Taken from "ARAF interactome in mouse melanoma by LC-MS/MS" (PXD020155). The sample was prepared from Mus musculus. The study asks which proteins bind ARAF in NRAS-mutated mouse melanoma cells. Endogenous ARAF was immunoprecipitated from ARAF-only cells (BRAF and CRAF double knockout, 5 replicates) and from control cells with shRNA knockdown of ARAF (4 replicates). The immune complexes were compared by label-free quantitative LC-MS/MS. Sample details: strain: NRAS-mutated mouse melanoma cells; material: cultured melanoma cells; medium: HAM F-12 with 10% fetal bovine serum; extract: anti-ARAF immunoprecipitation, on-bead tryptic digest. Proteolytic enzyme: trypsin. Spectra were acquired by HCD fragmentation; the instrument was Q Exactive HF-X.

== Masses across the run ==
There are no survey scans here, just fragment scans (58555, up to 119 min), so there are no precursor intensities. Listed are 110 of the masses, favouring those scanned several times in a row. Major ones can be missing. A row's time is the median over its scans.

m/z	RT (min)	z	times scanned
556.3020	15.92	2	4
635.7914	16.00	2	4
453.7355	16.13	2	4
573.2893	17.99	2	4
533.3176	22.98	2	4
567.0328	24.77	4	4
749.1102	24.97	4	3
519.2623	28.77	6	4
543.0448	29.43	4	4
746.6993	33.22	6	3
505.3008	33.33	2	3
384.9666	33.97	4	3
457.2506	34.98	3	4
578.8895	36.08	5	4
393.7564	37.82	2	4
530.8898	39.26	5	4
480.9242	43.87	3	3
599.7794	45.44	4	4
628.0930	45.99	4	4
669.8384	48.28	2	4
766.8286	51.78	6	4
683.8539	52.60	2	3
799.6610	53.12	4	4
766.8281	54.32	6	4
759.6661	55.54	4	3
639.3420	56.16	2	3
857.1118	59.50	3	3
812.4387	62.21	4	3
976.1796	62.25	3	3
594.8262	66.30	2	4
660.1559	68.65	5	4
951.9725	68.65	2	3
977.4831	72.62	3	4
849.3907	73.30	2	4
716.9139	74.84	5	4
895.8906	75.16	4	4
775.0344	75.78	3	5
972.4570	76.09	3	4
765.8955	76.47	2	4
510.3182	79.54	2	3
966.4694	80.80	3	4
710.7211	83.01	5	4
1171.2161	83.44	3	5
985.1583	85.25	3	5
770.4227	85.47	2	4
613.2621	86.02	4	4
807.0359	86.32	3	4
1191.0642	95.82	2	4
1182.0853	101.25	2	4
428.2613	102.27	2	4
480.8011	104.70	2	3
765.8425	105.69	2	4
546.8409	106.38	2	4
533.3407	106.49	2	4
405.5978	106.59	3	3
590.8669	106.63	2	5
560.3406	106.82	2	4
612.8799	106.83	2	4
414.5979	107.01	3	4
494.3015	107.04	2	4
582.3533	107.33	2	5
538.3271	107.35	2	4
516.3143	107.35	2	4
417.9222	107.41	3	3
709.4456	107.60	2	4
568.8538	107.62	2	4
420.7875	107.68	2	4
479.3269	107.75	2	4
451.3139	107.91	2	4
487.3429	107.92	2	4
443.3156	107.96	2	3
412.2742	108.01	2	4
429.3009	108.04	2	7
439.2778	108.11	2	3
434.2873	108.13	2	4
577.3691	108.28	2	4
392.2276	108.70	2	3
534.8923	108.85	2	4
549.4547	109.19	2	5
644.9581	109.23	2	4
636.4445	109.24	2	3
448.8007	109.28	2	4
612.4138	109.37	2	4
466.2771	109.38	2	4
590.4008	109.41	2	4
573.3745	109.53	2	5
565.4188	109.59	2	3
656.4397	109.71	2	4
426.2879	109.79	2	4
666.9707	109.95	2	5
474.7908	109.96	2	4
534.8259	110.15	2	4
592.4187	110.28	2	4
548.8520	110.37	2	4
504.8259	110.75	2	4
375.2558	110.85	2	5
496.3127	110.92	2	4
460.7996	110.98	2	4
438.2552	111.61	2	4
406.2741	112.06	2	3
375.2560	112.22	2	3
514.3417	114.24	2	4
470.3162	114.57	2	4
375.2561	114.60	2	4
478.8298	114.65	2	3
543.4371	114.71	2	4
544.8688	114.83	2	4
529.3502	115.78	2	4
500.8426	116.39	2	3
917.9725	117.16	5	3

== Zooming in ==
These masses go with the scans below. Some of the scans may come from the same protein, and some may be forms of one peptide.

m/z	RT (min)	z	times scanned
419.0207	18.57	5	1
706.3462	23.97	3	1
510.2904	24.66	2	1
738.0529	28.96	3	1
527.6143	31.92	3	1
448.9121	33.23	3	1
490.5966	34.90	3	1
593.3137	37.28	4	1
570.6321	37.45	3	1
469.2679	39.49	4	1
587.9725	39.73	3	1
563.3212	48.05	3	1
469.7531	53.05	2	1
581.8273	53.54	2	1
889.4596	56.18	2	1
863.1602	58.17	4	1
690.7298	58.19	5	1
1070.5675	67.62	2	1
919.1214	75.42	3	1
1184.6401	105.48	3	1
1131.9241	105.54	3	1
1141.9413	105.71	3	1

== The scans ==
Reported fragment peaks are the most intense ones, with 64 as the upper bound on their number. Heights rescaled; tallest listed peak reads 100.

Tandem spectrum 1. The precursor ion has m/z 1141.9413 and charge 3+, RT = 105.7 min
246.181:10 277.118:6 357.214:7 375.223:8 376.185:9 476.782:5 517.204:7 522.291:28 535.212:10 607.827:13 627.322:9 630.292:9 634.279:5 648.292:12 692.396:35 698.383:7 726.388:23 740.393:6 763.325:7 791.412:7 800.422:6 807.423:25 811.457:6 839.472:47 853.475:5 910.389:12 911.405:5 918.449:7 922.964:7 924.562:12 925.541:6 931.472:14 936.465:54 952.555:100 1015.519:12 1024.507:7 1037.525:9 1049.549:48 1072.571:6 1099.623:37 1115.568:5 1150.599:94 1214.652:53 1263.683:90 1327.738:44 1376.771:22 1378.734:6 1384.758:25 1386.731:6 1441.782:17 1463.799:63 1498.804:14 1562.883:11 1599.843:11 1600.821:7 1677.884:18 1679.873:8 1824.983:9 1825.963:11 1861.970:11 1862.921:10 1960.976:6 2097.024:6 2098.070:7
Peak annotations: 246.18 (y2), 277.12 (FE internal), 357.21 (y3-H2O), 375.22 (y3), 376.19 (IFD internal), 476.78 (b9++), 522.29 (y4), 607.83 (b11++), 627.32 (b6), 692.40 (y6), 726.39 (b7), 800.42 (b16++), 807.42 (y7), 839.47 (b8), 918.45 (y8-H2O), 922.96 (b18-NH3++), 924.56 (a9), 931.47 (b18++), 936.47 (y8), 952.56 (b9), 1015.52 (b20-H2O++), 1049.55 (y9), 1099.62 (b10), 1150.60 (y10), 1214.65 (b11), 1263.68 (y11), 1327.74 (b12), 1376.77 (y12), 1384.76 (b13), 1441.78 (b14), 1463.80 (y13), 1498.80 (b15), 1599.84 (b16), 1677.88 (y15)
Putative IDs:
1) VGAERNVLIFDLGGGTFDVSILTIEDGIFEVK 99%
Protein: Heat shock cognate 71 kDa protein (Hspa8, P63017)

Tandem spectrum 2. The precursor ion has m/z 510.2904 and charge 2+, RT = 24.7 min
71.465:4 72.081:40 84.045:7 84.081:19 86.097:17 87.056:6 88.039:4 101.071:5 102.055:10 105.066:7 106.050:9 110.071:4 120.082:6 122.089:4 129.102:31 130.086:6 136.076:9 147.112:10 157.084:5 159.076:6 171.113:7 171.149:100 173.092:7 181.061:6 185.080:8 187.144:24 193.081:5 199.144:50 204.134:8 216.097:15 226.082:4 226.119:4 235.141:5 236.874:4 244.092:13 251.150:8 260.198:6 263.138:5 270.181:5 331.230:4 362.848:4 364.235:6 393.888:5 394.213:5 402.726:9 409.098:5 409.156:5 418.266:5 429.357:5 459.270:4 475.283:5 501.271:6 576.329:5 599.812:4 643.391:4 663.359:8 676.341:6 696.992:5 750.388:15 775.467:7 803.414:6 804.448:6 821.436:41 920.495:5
Peak annotations: 72.08 (immonium V), 84.08 (immonium K-NH3), 86.10 (immonium L/I), 129.10 (y1-H2O), 130.09 (y1-NH3), 147.11 (y1), 159.08 (AS internal), 171.11 (VA internal), 171.15 (a2), 199.14 (b2), 216.10 (GSA internal), 260.20 (y2), 270.18 (b3), 331.23 (y3), 418.27 (y4), 475.28 (y5), 576.33 (y6), 663.36 (y7), 750.39 (y8), 803.41 (y9-H2O), 821.44 (y9), 920.50 (y10)
Putative IDs:
1) VVASSTGSALK 99%
Protein: Isoform 2 of Serine/threonine-protein kinase WNK2 (Wnk2, Q3UH66-2)

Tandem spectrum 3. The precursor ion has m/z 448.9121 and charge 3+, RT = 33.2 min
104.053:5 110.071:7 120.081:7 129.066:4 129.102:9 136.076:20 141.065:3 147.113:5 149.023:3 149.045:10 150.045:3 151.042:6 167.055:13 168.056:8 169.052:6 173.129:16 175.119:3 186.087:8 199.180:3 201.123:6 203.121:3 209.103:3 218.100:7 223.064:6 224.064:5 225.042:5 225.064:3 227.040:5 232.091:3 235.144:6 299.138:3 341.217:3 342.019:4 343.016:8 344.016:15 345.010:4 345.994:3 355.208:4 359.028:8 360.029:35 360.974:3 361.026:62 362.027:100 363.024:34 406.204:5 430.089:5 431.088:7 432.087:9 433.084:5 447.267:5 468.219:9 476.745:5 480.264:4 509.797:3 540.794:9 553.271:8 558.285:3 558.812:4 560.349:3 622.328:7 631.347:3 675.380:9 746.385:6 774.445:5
Peak annotations: 175.12 (y1), 186.09 (b2), 447.27 (y4), 480.26 (y9++), 553.27 (b6-H2O), 560.35 (y5), 675.38 (y6), 774.45 (y7)
Putative IDs:
1) GQSLNAVDISKGR 90%
Protein: FERM, RhoGEF and pleckstrin domain protein 2 (Farp2, D3Z4C0)

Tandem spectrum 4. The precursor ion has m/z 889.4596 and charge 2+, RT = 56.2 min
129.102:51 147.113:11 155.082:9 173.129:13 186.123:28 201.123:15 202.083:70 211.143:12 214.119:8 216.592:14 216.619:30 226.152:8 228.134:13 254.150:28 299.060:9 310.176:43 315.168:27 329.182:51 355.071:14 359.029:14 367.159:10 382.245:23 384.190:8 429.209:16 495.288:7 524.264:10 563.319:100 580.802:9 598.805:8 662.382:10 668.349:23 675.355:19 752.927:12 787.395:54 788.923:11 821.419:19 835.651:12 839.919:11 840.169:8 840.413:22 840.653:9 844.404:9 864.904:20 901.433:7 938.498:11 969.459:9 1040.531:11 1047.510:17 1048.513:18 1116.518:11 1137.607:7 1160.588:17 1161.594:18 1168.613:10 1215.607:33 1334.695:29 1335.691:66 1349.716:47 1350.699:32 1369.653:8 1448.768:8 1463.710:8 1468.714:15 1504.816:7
Peak annotations: 202.08 (b2), 254.15 (VPG internal), 310.18 (y2), 315.17 (b3), 329.18 (AKE internal), 382.25 (PGVK internal), 429.21 (b4), 563.32 (y5), 662.38 (y6), 675.36 (y12++), 788.92 (y14++), 840.41 (b8), 938.50 (y8), 969.46 (b9), 1116.52 (b10), 1215.61 (b11), 1349.72 (y12), 1369.65 (b13), 1468.71 (b14)
Putative IDs:
1) SNLNPDAKEFVPGVKY 99%
Protein: Polyadenylate-binding protein-interacting protein 2B (Paip2b, Q91W45)

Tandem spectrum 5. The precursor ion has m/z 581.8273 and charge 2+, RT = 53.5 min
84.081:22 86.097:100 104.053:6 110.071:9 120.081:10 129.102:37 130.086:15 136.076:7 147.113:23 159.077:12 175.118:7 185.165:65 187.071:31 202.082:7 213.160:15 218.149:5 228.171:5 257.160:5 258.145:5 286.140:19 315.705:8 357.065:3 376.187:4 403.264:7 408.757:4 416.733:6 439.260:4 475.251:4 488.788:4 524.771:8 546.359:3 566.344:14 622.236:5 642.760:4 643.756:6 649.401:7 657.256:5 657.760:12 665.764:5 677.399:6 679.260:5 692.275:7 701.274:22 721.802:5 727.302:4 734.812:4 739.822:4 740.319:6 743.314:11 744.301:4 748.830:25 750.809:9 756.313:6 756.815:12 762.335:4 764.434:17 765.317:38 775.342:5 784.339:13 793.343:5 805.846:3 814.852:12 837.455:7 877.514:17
Peak annotations: 84.08 (immonium K-NH3), 86.10 (immonium L/I), 120.08 (immonium F), 129.10 (y1-H2O), 130.09 (y1-NH3), 147.11 (y1), 159.08 (a2), 187.07 (b2), 257.16 (y2-H2O), 258.15 (a3), 286.14 (b3), 376.19 (LDF internal), 403.26 (y3), 439.26 (y7++), 475.25 (VLDF internal), 488.79 (y8++), 649.40 (y5), 764.43 (y6), 877.51 (y7)
Putative IDs:
1) DAVLDFVKQK 99%
Protein: DISP complex protein LRCH3 (Lrch3, Q8BVU0)

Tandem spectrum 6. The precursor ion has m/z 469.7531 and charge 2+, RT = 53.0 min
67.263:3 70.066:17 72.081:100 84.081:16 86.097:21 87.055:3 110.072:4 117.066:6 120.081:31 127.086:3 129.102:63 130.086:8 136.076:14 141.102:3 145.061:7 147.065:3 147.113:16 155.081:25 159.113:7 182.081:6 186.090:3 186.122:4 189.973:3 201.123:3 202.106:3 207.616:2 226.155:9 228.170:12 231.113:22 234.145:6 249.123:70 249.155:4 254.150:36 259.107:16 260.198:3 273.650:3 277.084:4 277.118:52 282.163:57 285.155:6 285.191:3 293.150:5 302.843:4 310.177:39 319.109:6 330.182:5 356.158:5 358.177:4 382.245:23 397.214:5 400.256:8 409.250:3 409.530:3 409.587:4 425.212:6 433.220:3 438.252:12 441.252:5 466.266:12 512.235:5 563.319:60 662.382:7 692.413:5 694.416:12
Relative to scan 4, this peptide measures about 839.41 Da lighter. Shared peaks include that scan's y2, y5 and y6.
Peak annotations: 70.07 (immonium P), 72.08 (immonium V), 84.08 (immonium K-NH3), 120.08 (immonium F), 127.09 (PG-CO internal), 136.08 (immonium Y), 155.08 (PG internal), 182.08 (y1), 228.17 (VK internal), 249.12 (a2), 254.15 (VPG internal), 259.11 (b2-H2O), 273.65 (y5-NH3++), 277.12 (b2), 282.16 (y5++), 285.19 (GVK internal), 293.15 (y2-NH3), 310.18 (y2), 358.18 (b3-H2O), 382.25 (PGVK internal), 466.27 (y4), 563.32 (y5), 662.38 (y6)
Putative IDs:
1) EFVPGVKY 99%
Protein: Polyadenylate-binding protein-interacting protein 2B (Paip2b, Q91W45) (or a close relative)

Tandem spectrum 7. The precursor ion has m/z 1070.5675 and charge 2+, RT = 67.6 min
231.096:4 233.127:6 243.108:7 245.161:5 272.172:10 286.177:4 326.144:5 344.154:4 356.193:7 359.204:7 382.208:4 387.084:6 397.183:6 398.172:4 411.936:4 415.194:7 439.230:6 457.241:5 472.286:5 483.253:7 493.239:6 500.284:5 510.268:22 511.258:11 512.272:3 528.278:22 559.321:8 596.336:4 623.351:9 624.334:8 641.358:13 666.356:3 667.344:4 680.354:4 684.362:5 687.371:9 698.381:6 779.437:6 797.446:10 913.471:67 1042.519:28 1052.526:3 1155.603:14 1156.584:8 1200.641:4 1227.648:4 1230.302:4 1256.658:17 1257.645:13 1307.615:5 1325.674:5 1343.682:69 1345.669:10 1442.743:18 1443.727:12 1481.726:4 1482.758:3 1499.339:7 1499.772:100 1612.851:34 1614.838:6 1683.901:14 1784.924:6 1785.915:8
Peak annotations: 243.11 (GGQ internal), 272.17 (y2), 286.18 (TAI internal), 344.15 (GGQT internal), 356.19 (b4), 359.20 (y3), 439.23 (b5-H2O), 457.24 (b5), 472.29 (y4), 500.28 (a6), 510.27 (b6-H2O), 511.26 (b6-NH3), 528.28 (b6), 559.32 (y5), 623.35 (b7-H2O), 624.33 (b7-NH3), 641.36 (b7), 687.37 (y6), 698.38 (b8), 779.44 (b9-H2O), 797.45 (b9), 913.47 (y8), 1042.52 (y9), 1155.60 (y10), 1227.65 (b13), 1256.66 (y11), 1325.67 (y12-H2O), 1343.68 (y12), 1442.74 (y13), 1482.76 (y14-NH3), 1499.77 (y14), 1612.85 (y15), 1683.90 (y16), 1784.92 (y17), 1785.92 (y17 isotope)
Putative IDs:
1) LGGQTAIGVSTLEPEQSLSPR 99%
Protein: FERM, RhoGEF and pleckstrin domain protein 2 (Farp2, D3Z4C0)

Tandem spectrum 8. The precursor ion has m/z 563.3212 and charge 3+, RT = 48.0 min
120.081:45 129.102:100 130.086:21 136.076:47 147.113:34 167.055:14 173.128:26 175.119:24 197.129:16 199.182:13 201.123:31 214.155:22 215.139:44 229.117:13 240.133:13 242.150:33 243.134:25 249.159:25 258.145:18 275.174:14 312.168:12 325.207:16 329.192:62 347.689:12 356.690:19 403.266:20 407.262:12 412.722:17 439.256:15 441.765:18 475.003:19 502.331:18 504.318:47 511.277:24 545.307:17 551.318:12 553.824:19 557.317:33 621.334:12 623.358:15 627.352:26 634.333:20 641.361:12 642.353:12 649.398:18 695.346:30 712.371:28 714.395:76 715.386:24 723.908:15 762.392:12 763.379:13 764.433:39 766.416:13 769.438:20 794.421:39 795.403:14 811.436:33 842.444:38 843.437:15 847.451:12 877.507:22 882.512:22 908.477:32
Against scan 5, this peptide measures about 525.30 Da heavier. Recurring here: scan 5's y1, y3, y5, y6, y7 and y7++. Shifted by that mass: scan 5's b2 to 712.37 (b6 here), b3 to 811.44 (b7 here).
Peak annotations: 120.08 (immonium F), 129.10 (y1-H2O), 130.09 (y1-NH3), 147.11 (y1), 214.16 (a2), 242.15 (b2), 258.15 (y2-NH3), 275.17 (y2), 312.17 (b5-H2O++), 325.21 (y5++), 347.69 (b6-H2O++), 356.69 (b6++), 403.27 (y3), 439.26 (y7++), 502.33 (y4), 511.28 (b9-H2O++), 557.32 (precursor-H2O+++), 634.33 (b11-H2O++), 649.40 (y5), 695.35 (b6-NH3), 712.37 (b6), 715.39 (y12-NH3++), 723.91 (y12++), 764.43 (y6), 794.42 (b7-NH3), 811.44 (b7), 877.51 (y7)
Putative IDs:
1) QIQRDAVLDFVKQK 99%
Protein: DISP complex protein LRCH3 (Lrch3, Q8BVU0)
Further peaks fit a co-eluting peptide: ELLQHPFLK [z=2] - 243.13 (b2), 407.26 (y3), 504.32 (y4), 621.33 (b5), 769.44 (y6)

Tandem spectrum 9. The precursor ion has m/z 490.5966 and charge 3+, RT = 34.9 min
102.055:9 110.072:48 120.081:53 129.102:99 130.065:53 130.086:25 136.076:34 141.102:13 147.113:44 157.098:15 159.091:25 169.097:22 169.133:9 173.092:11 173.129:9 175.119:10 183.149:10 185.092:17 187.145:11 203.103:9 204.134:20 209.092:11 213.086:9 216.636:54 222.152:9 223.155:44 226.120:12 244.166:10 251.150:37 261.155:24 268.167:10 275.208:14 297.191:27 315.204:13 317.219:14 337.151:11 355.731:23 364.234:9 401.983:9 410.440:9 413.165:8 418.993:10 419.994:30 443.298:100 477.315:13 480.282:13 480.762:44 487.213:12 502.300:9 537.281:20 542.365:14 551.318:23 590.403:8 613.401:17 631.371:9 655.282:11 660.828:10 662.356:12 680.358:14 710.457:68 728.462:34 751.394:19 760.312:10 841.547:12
Peak annotations: 129.10 (y1-H2O), 130.09 (y1-NH3), 147.11 (y1), 157.10 (a2), 159.09 (immonium W), 185.09 (b2), 222.15 (y4++), 268.17 (PAV internal), 275.21 (y2), 297.19 (PAK internal), 355.73 (y7++), 443.30 (y4), 487.21 (b5), 542.37 (y5), 613.40 (y6), 655.28 (b6-H2O), 710.46 (y7)
Putative IDs:
1) SPSTNWSPAVPAKK 99%
Protein: Serine/arginine repetitive matrix protein 1 (Srrm1, Q52KI8)

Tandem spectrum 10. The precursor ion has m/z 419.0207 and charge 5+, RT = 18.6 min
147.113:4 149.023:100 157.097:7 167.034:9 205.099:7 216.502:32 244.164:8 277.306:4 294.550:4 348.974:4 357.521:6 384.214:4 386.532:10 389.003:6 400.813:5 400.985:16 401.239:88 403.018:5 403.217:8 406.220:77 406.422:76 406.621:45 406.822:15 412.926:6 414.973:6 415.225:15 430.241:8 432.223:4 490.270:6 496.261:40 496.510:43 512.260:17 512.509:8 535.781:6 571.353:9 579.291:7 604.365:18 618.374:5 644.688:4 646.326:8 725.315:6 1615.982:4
Peak annotations: no assignments
Putative IDs: unassigned

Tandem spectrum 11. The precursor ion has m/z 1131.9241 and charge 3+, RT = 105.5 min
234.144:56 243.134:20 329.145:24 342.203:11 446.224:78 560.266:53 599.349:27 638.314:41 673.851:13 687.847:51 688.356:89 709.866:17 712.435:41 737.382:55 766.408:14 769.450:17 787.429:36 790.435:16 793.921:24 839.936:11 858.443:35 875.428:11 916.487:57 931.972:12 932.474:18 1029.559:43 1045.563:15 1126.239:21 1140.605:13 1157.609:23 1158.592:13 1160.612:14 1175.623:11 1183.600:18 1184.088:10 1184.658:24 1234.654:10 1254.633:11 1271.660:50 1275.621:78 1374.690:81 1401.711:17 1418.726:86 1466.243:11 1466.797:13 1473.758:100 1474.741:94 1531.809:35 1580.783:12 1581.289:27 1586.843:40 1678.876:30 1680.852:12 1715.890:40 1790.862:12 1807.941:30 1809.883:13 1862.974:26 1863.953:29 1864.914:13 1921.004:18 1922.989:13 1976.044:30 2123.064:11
Peak annotations: 234.14 (y2), 243.13 (EI internal), 342.20 (VIE internal), 446.22 (y4), 560.27 (y5), 599.35 (b5), 638.31 (b11++), 687.85 (b12++), 688.36 (y6), 709.87 (y12++), 712.44 (b6), 737.38 (b13++), 766.41 (y13++), 769.45 (b7), 787.43 (y7), 793.92 (b14++), 839.94 (y14++), 858.44 (b15++), 931.97 (b16++), 932.47 (b16++ isotope), 1029.56 (y9), 1045.56 (b9), 1126.24 (precursor-NH3+++), 1157.61 (y10), 1254.63 (y11-NH3), 1271.66 (y11), 1275.62 (b11), 1374.69 (b12), 1401.71 (y12-NH3), 1418.73 (y12), 1466.24 (b25-NH3++), 1473.76 (b13), 1531.81 (y13), 1586.84 (b14), 1678.88 (y14), 1715.89 (b15), 1807.94 (y15), 1921.00 (y16), 1976.04 (b17)
Putative IDs:
1) RVTEILGFEDDVVIEFIFNQLEVKNPDSK 99%
Protein: Serine/arginine repetitive matrix protein 1 (Srrm1, Q52KI8)

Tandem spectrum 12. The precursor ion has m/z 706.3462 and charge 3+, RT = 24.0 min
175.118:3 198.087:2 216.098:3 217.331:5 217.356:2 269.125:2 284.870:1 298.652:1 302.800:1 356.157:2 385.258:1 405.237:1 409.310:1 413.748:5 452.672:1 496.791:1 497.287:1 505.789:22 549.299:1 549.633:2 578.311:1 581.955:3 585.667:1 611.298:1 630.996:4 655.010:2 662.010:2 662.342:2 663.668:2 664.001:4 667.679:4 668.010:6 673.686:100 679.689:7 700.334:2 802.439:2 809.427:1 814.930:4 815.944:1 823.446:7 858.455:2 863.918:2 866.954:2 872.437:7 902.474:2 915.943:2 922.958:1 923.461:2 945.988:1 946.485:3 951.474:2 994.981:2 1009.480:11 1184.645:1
Peak annotations: 175.12 (y1), 198.09 (b3-H2O), 216.10 (b3), 269.13 (b4-H2O), 356.16 (b5-H2O), 385.26 (y3), 405.24 (y7-NH3++), 413.75 (y7++), 496.79 (y9-H2O++), 505.79 (y9++), 673.69 (precursor-H3PO4+++), 700.33 (precursor-H2O+++), 823.45 (y15-H3PO4++), 863.92 (y15-NH3++), 866.95 (y16-H3PO4++), 872.44 (y15++), 902.47 (y17-H3PO4++), 915.94 (y16++), 922.96 (b19-H3PO4++), 923.46 (b19-H3PO4++ isotope), 945.99 (y18-H3PO4++), 946.49 (y18-H3PO4++ isotope), 951.47 (y17++), 994.98 (y18++), 1009.48 (b11-H3PO4)
Putative IDs:
1) GASASPQGRQS[+79.9663]PSPSTRPIR 75%
Protein: Serine/arginine repetitive matrix protein 1 (Srrm1, Q52KI8), if the peptide is right

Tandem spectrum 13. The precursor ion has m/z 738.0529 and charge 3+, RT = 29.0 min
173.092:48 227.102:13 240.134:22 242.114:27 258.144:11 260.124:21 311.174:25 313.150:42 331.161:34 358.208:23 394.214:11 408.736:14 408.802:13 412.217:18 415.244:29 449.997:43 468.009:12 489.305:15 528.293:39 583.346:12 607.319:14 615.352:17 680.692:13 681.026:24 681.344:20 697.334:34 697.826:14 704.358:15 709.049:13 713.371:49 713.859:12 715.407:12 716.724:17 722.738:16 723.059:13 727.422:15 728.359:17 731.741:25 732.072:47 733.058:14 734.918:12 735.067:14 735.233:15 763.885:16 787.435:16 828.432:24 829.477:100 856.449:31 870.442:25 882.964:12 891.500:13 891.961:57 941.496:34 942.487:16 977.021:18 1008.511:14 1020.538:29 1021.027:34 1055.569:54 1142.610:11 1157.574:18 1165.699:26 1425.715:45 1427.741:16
Peak annotations: 173.09 (b2), 227.10 (PE internal), 240.13 (SAV-H2O internal), 242.11 (b3-H2O), 258.14 (SAV internal), 260.12 (b3), 313.15 (b4-H2O), 331.16 (b4), 358.21 (y6-NH3++), 394.21 (b9++), 412.22 (b5-H2O), 415.24 (y7++), 489.31 (y4), 528.29 (y9++), 607.32 (y11++), 680.69 (y20+++), 681.03 (y20+++ isotope), 704.36 (y13-H2O++), 713.37 (y13++), 715.41 (y6-NH3), 763.89 (y14++), 787.44 (b9), 829.48 (y7), 856.45 (y16++), 882.96 (y17-H2O++), 891.96 (y17++), 941.50 (y18++), 977.02 (y19++), 1020.54 (y20++), 1055.57 (y9), 1142.61 (y10), 1157.57 (b13), 1425.72 (y13)
Putative IDs:
1) TASAVAGKTPDASPEPKDQTLK 99%
Protein: 26S proteasome non-ATPase regulatory subunit 1 (Psmd1, Q3TXS7)

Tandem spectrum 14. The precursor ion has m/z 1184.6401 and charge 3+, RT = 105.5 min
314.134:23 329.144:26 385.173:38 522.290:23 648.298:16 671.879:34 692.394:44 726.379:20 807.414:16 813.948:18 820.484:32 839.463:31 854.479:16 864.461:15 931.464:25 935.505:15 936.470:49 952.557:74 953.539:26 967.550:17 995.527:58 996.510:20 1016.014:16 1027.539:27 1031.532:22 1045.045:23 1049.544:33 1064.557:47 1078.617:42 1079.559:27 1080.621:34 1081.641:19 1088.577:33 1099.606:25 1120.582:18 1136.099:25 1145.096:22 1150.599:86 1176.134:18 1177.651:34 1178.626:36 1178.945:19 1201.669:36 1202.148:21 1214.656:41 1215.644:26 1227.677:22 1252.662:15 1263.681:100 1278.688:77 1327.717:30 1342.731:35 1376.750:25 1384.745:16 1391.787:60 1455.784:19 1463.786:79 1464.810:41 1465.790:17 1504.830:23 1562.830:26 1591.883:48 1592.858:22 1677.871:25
Relative to scan 1, the neutral mass is about 128.10 Da heavier. Shared peaks include that scan's y7, y8, y9, y10, y11, y12, y13 and y15. Moved by the same mass, divided by the ion's charge: that scan's b7 to 854.48 (b8 here), b8 to 967.55 (b9 here), b11 to 1342.73 (b12 here), b11++ to 671.88 (b12++ here), b16++ to 864.46 (b17++ here).
Peak annotations: 522.29 (y4), 671.88 (b12++), 692.39 (y6), 807.41 (y7), 813.95 (b16++), 839.46 (y15++), 854.48 (b8), 864.46 (b17++), 936.47 (y8), 967.55 (b9), 995.53 (b19++), 1031.53 (y9-H2O), 1045.05 (b20++), 1049.54 (y9), 1079.56 (b21-H2O++), 1088.58 (b21++), 1136.10 (b22-H2O++), 1145.10 (b22++), 1150.60 (y10), 1178.63 (precursor-H2O+++), 1178.95 (precursor-NH3+++), 1201.67 (b23++), 1263.68 (y11), 1342.73 (b12), 1376.75 (y12), 1463.79 (y13), 1562.83 (y14), 1677.87 (y15)
Putative IDs:
1) KVGAERNVLIFDLGGGTFDVSILTIEDGIFEVK 99%
Protein: Heat shock cognate 71 kDa protein (Hspa8, P63017)

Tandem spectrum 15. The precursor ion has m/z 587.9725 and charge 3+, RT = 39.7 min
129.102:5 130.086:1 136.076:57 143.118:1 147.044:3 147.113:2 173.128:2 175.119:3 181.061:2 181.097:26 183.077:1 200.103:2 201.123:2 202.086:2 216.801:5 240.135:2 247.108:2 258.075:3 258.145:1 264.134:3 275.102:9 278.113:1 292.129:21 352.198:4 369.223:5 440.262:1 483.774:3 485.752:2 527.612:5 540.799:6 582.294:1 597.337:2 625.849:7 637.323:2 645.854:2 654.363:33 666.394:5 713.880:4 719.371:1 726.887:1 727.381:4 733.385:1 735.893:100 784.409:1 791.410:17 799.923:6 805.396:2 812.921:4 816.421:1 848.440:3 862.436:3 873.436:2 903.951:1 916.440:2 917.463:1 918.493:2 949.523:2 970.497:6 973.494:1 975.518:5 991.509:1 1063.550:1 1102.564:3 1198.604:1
Peak annotations: 136.08 (immonium Y), 175.12 (y1), 264.13 (a2), 275.10 (b2-NH3), 278.11 (YGG internal), 292.13 (b2), 352.20 (y3-NH3), 369.22 (y3), 440.26 (y8++), 483.77 (y9++), 540.80 (y10++), 582.29 (precursor-NH3+++), 597.34 (y11++), 625.85 (y12++), 645.85 (y13-NH3++), 654.36 (y13++), 666.39 (y6), 726.89 (y14-H2O++), 727.38 (y14-NH3++), 735.89 (y14++), 791.41 (y15-NH3++), 799.92 (y15++), 949.52 (y9-NH3)
Putative IDs:
1) YQYGGLNSGRPVTPPR 99%
Protein: Serine/threonine-protein phosphatase PP1-beta catalytic subunit (Ppp1cb, P62141)
Further peaks fit a co-eluting peptide: LSGLSAQAGPSGKDLPGPTEERGK [z=4] - 147.11 (y1), 201.12 (b2), 258.15 (b3), 719.37 (y6), 816.42 (y7), 970.50 (y9), 1198.60 (y11)

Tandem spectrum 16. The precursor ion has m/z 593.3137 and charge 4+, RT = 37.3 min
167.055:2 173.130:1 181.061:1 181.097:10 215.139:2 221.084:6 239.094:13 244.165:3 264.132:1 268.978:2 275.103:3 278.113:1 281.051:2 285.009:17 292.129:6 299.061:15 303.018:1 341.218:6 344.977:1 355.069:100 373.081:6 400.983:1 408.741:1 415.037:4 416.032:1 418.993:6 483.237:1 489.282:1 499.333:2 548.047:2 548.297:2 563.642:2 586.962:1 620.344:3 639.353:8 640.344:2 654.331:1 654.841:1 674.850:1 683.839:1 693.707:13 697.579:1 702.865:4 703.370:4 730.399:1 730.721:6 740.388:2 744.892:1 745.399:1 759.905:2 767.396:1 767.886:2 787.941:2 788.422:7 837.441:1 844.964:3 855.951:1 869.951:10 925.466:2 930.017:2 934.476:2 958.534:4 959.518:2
Relative to scan 15, the neutral mass is about 608.33 Da heavier. Recurring here: that scan's b2. Shifted by that mass, divided by the ion's charge: that scan's y9++ to 787.94 (y15++ here), y10++ to 844.96 (y16++ here), y12++ to 930.02 (y18++ here), y13++ to 958.53 (y19++ here).
Peak annotations: 244.17 (y2), 264.13 (a2), 275.10 (b2-NH3), 292.13 (b2), 341.22 (y3), 489.28 (y9++), 563.64 (y16+++), 620.34 (y18+++), 639.35 (y19+++), 693.71 (y20+++), 787.94 (y15++), 844.96 (y16++), 930.02 (y18++), 958.53 (y19++)
Putative IDs:
1) YQYGGLNSGRPVTPPRTANPPK 90%
Protein: Serine/threonine-protein phosphatase PP1-beta catalytic subunit (Ppp1cb, P62141)

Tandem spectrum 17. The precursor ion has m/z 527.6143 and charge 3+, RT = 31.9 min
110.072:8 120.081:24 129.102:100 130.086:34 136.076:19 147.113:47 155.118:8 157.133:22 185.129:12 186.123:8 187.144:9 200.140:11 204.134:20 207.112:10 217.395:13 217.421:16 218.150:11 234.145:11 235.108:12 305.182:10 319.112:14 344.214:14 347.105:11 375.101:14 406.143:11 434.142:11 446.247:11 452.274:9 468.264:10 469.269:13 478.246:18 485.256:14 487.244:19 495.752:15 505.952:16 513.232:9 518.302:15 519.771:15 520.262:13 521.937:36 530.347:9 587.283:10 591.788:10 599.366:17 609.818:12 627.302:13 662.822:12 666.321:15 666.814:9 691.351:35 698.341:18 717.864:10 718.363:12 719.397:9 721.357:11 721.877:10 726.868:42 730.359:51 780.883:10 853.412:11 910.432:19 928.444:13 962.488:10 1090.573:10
Peak annotations: 129.10 (y1-H2O), 130.09 (y1-NH3), 136.08 (immonium Y), 147.11 (y1), 200.14 (b2), 234.15 (y2), 521.94 (precursor-NH3+++), 609.82 (y10++), 691.35 (y11++), 717.86 (b12++), 718.36 (y12-NH3++), 719.40 (y6), 726.87 (y12++), 1090.57 (y9)
Putative IDs:
1) KAYQEELSRELSK 99%
Protein: TRIO and F-actin-binding protein (Triobp, Q99KW3)

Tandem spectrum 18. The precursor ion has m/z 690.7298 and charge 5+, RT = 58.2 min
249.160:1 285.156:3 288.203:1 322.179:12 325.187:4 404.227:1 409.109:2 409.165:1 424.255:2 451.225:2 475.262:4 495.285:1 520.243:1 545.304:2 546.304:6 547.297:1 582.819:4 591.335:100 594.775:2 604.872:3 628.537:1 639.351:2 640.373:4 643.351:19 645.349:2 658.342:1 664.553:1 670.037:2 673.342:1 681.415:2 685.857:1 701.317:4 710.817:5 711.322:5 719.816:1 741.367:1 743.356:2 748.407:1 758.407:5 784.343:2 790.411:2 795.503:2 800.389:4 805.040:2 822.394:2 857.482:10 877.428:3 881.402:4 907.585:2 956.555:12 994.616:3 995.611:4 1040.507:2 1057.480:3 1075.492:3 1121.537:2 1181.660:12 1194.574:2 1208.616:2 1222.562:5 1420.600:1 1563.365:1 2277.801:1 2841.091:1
Peak annotations: 322.18 (y6++), 404.23 (y3), 451.23 (b8++), 475.26 (y4), 546.30 (y5), 643.35 (y6), 701.32 (b6), 743.36 (y20+++), 790.41 (y7), 800.39 (b7), 1040.51 (y9), 1057.48 (b10-H2O), 1075.49 (b10), 1121.54 (y30+++), 1194.57 (a11), 1208.62 (y11), 1222.56 (b11)
Putative IDs:
1) SENRVDVTSSFPMTETVHHSPAYSFPAATQR 90%
Protein: DISP complex protein LRCH3 (Lrch3, Q8BVU0)
Further peaks fit a co-eluting peptide: TVPQVVNVQELR [z=2] - 288.20 (y2), 545.30 (y4), 857.48 (y7), 956.56 (y8), 1181.66 (y10)

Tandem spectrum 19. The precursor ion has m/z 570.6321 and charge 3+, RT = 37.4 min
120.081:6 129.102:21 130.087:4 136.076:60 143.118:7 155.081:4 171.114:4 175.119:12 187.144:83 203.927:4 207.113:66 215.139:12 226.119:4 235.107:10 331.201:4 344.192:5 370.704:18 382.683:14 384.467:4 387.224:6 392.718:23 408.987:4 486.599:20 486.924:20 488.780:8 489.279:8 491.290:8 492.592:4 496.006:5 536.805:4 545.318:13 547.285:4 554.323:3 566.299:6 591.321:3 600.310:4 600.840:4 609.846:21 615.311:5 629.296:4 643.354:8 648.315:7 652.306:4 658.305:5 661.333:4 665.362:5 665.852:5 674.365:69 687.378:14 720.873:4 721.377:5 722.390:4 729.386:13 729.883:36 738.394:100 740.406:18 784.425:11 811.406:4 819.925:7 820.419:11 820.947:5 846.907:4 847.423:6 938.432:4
Peak annotations: 136.08 (immonium Y), 175.12 (y1), 207.11 (a2), 235.11 (b2), 488.78 (y8++), 489.28 (y8++ isotope), 491.29 (y4), 536.81 (y9-NH3++), 545.32 (y9++), 600.84 (y10-H2O++), 609.85 (y10++), 665.36 (y11-H2O++), 665.85 (y11-NH3++), 674.37 (y11++), 729.39 (y12-H2O++), 729.88 (y12-NH3++), 738.39 (y12++), 811.41 (y13-NH3++), 819.93 (y13++), 820.42 (y13++ isotope)
Putative IDs:
1) AYQEELSRELSKTR 99%
Protein: TRIO and F-actin-binding protein (Triobp, Q99KW3)

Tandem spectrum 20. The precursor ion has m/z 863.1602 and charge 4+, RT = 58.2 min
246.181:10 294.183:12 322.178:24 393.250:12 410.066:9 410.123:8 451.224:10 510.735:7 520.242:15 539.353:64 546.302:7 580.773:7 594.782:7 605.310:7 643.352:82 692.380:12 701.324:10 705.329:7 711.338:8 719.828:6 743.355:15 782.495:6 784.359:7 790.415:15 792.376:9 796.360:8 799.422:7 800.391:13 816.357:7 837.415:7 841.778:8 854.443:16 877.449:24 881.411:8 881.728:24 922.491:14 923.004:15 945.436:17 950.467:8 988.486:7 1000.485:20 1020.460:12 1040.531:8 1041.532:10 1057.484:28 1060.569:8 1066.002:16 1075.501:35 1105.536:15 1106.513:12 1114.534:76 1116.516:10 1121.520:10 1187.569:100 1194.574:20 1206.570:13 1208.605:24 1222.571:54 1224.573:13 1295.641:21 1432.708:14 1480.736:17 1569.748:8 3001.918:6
The same neutral mass as scan 18, in a different charge state and at about the same time. Shared peaks include scan 18's b11, y5, y6, y6++, y7, y9, y11 and y20+++.
Peak annotations: 322.18 (y6++), 451.22 (b8++), 546.30 (y5), 643.35 (y6), 701.32 (b6), 743.36 (y20+++), 790.42 (y7), 792.38 (y21+++), 800.39 (b7), 877.45 (y8), 988.49 (b9), 1000.49 (y18++), 1040.53 (y9), 1041.53 (y9 isotope), 1057.48 (b10-H2O), 1066.00 (y19++), 1075.50 (b10), 1105.54 (y20-H2O++), 1114.53 (y20++), 1121.52 (b20++), 1194.57 (a11), 1208.61 (y11), 1222.57 (b11), 1295.64 (y12), 1432.71 (y13), 1569.75 (y14)
Putative IDs:
1) SENRVDVTSSFPMTETVHHSPAYSFPAATQR 99%
Protein: DISP complex protein LRCH3 (Lrch3, Q8BVU0)

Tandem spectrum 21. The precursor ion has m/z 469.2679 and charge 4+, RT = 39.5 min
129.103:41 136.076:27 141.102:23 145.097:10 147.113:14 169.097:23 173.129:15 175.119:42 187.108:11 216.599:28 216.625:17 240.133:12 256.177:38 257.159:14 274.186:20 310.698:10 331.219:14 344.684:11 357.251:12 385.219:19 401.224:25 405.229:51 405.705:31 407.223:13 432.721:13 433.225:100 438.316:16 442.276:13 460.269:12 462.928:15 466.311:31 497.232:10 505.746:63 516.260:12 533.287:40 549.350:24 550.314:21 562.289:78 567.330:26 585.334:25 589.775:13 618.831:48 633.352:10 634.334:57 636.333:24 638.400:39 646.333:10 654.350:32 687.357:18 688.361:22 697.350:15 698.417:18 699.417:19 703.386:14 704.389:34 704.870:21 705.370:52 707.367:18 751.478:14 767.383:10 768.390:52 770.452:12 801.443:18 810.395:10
Peak annotations: 175.12 (y1), 256.18 (b2), 310.70 (b6-H2O++), 331.22 (y2), 438.32 (a4), 466.31 (b4), 497.23 (y8-NH3++), 505.75 (y8++), 549.35 (b5-H2O), 562.29 (y9++), 618.83 (y10++), 638.40 (b6), 654.35 (y11++), 697.35 (y5), 704.87 (y12++), 751.48 (b7), 768.39 (y6)
Putative IDs:
1) RVPLTALLNQAHNDRR 99%
Protein: TRIO and F-actin-binding protein (Triobp, Q99KW3)
Further peaks fit a co-eluting peptide: KQQISLATQMVR [z=3] - 257.16 (b2), 274.19 (y2), 385.22 (b3), 405.23 (y3), 533.29 (y4), 585.33 (b5), 634.33 (y5), 698.42 (b6), 705.37 (y6)

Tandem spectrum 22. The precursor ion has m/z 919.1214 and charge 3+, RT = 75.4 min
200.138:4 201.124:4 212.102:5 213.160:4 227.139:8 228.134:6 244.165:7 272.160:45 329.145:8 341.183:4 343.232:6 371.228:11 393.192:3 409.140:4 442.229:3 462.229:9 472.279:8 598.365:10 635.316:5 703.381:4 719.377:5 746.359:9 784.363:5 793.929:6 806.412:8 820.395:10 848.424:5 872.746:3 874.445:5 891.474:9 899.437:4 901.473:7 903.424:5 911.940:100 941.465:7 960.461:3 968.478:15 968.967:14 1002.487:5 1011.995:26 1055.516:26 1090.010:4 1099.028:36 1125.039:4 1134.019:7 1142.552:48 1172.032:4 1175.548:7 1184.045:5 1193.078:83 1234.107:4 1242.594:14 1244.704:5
Peak annotations: 201.12 (VT internal), 213.16 (LV internal), 244.17 (a3), 272.16 (b3), 343.23 (a4), 371.23 (b4), 462.23 (y4), 472.28 (b5), 746.36 (y13++), 820.40 (b9), 903.42 (y16-NH3++), 911.94 (y16++), 968.48 (y17++), 1012.00 (y18++), 1055.52 (y19++), 1090.01 (y20-H2O++), 1099.03 (y20++), 1134.02 (y21-NH3++), 1142.55 (y21++), 1184.05 (y22-H2O++), 1193.08 (y22++), 1234.11 (y23-NH3++), 1242.59 (y23++)
Putative IDs:
1) SALVTSSSSLPSFPSTLSWSRDESAR 90%
Protein: GIT ArfGAP 2 (Git2, E9PVA6)

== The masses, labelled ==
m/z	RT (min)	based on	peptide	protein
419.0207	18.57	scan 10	unlabelled	-
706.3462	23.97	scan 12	GASASPQGRQS[+79.9663]PSPSTRPIR (uncertain)	Srrm1, if the peptide is right
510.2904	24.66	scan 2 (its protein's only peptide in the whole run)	VVASSTGSALK	Wnk2 (rests on one peptide)
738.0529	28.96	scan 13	TASAVAGKTPDASPEPKDQTLK	Psmd1
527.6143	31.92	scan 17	KAYQEELSRELSK	Triobp
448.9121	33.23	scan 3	GQSLNAVDISKGR	Farp2
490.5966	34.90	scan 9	SPSTNWSPAVPAKK	Srrm1
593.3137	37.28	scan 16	YQYGGLNSGRPVTPPRTANPPK	Ppp1cb
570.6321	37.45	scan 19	AYQEELSRELSKTR	Triobp
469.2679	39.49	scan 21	RVPLTALLNQAHNDRR	Triobp
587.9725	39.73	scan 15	YQYGGLNSGRPVTPPR	Ppp1cb
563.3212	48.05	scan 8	QIQRDAVLDFVKQK	Lrch3
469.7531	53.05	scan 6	EFVPGVKY	Paip2b (or a close relative)
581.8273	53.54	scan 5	DAVLDFVKQK	Lrch3
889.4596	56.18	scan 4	SNLNPDAKEFVPGVKY	Paip2b
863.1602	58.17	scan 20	SENRVDVTSSFPMTETVHHSPAYSFPAATQR	Lrch3
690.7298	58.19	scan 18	SENRVDVTSSFPMTETVHHSPAYSFPAATQR	Lrch3
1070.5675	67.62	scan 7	LGGQTAIGVSTLEPEQSLSPR	Farp2
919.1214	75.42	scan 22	SALVTSSSSLPSFPSTLSWSRDESAR	Git2
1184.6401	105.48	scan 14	KVGAERNVLIFDLGGGTFDVSILTIEDGIFEVK	Hspa8
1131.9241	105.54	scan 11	RVTEILGFEDDVVIEFIFNQLEVKNPDSK	Srrm1
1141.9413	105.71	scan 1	VGAERNVLIFDLGGGTFDVSILTIEDGIFEVK	Hspa8

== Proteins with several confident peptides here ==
- Scans 1 and 14: 2 peptides of Heat shock cognate 71 kDa protein (Hspa8, P63017). These scans cover residues 188-220 of its 646 residues.
- Scans 3 and 7: 2 peptides of FERM, RhoGEF and pleckstrin domain protein 2 (Farp2, D3Z4C0). These scans cover residues 18-38 and 489-501 of its 795 residues.
- Scans 4 and 6: 2 peptides of Polyadenylate-binding protein-interacting protein 2B (Paip2b, Q91W45). These scans cover residues 121-136 of its 136 residues. 1 of the peptides could also come from a close relative.
- Scans 5, 8, 18 and 20: 3 peptides of DISP complex protein LRCH3 (Lrch3, Q8BVU0). These scans cover residues 499-512 and 570-600 of its 778 residues.
- Scans 9 and 11: 2 peptides of Serine/arginine repetitive matrix protein 1 (Srrm1, Q52KI8). These scans cover residues 55-83 and 816-829 of its 946 residues. Scan 12 may belong here too.
- Scans 15 and 16: 2 peptides of Serine/threonine-protein phosphatase PP1-beta catalytic subunit (Ppp1cb, P62141). These scans cover residues 304-325 of its 327 residues.
- Scans 17, 19 and 21: 3 peptides of TRIO and F-actin-binding protein (Triobp, Q99KW3). These scans cover residues 1693-1708 and 1814-1828 of its 2014 residues.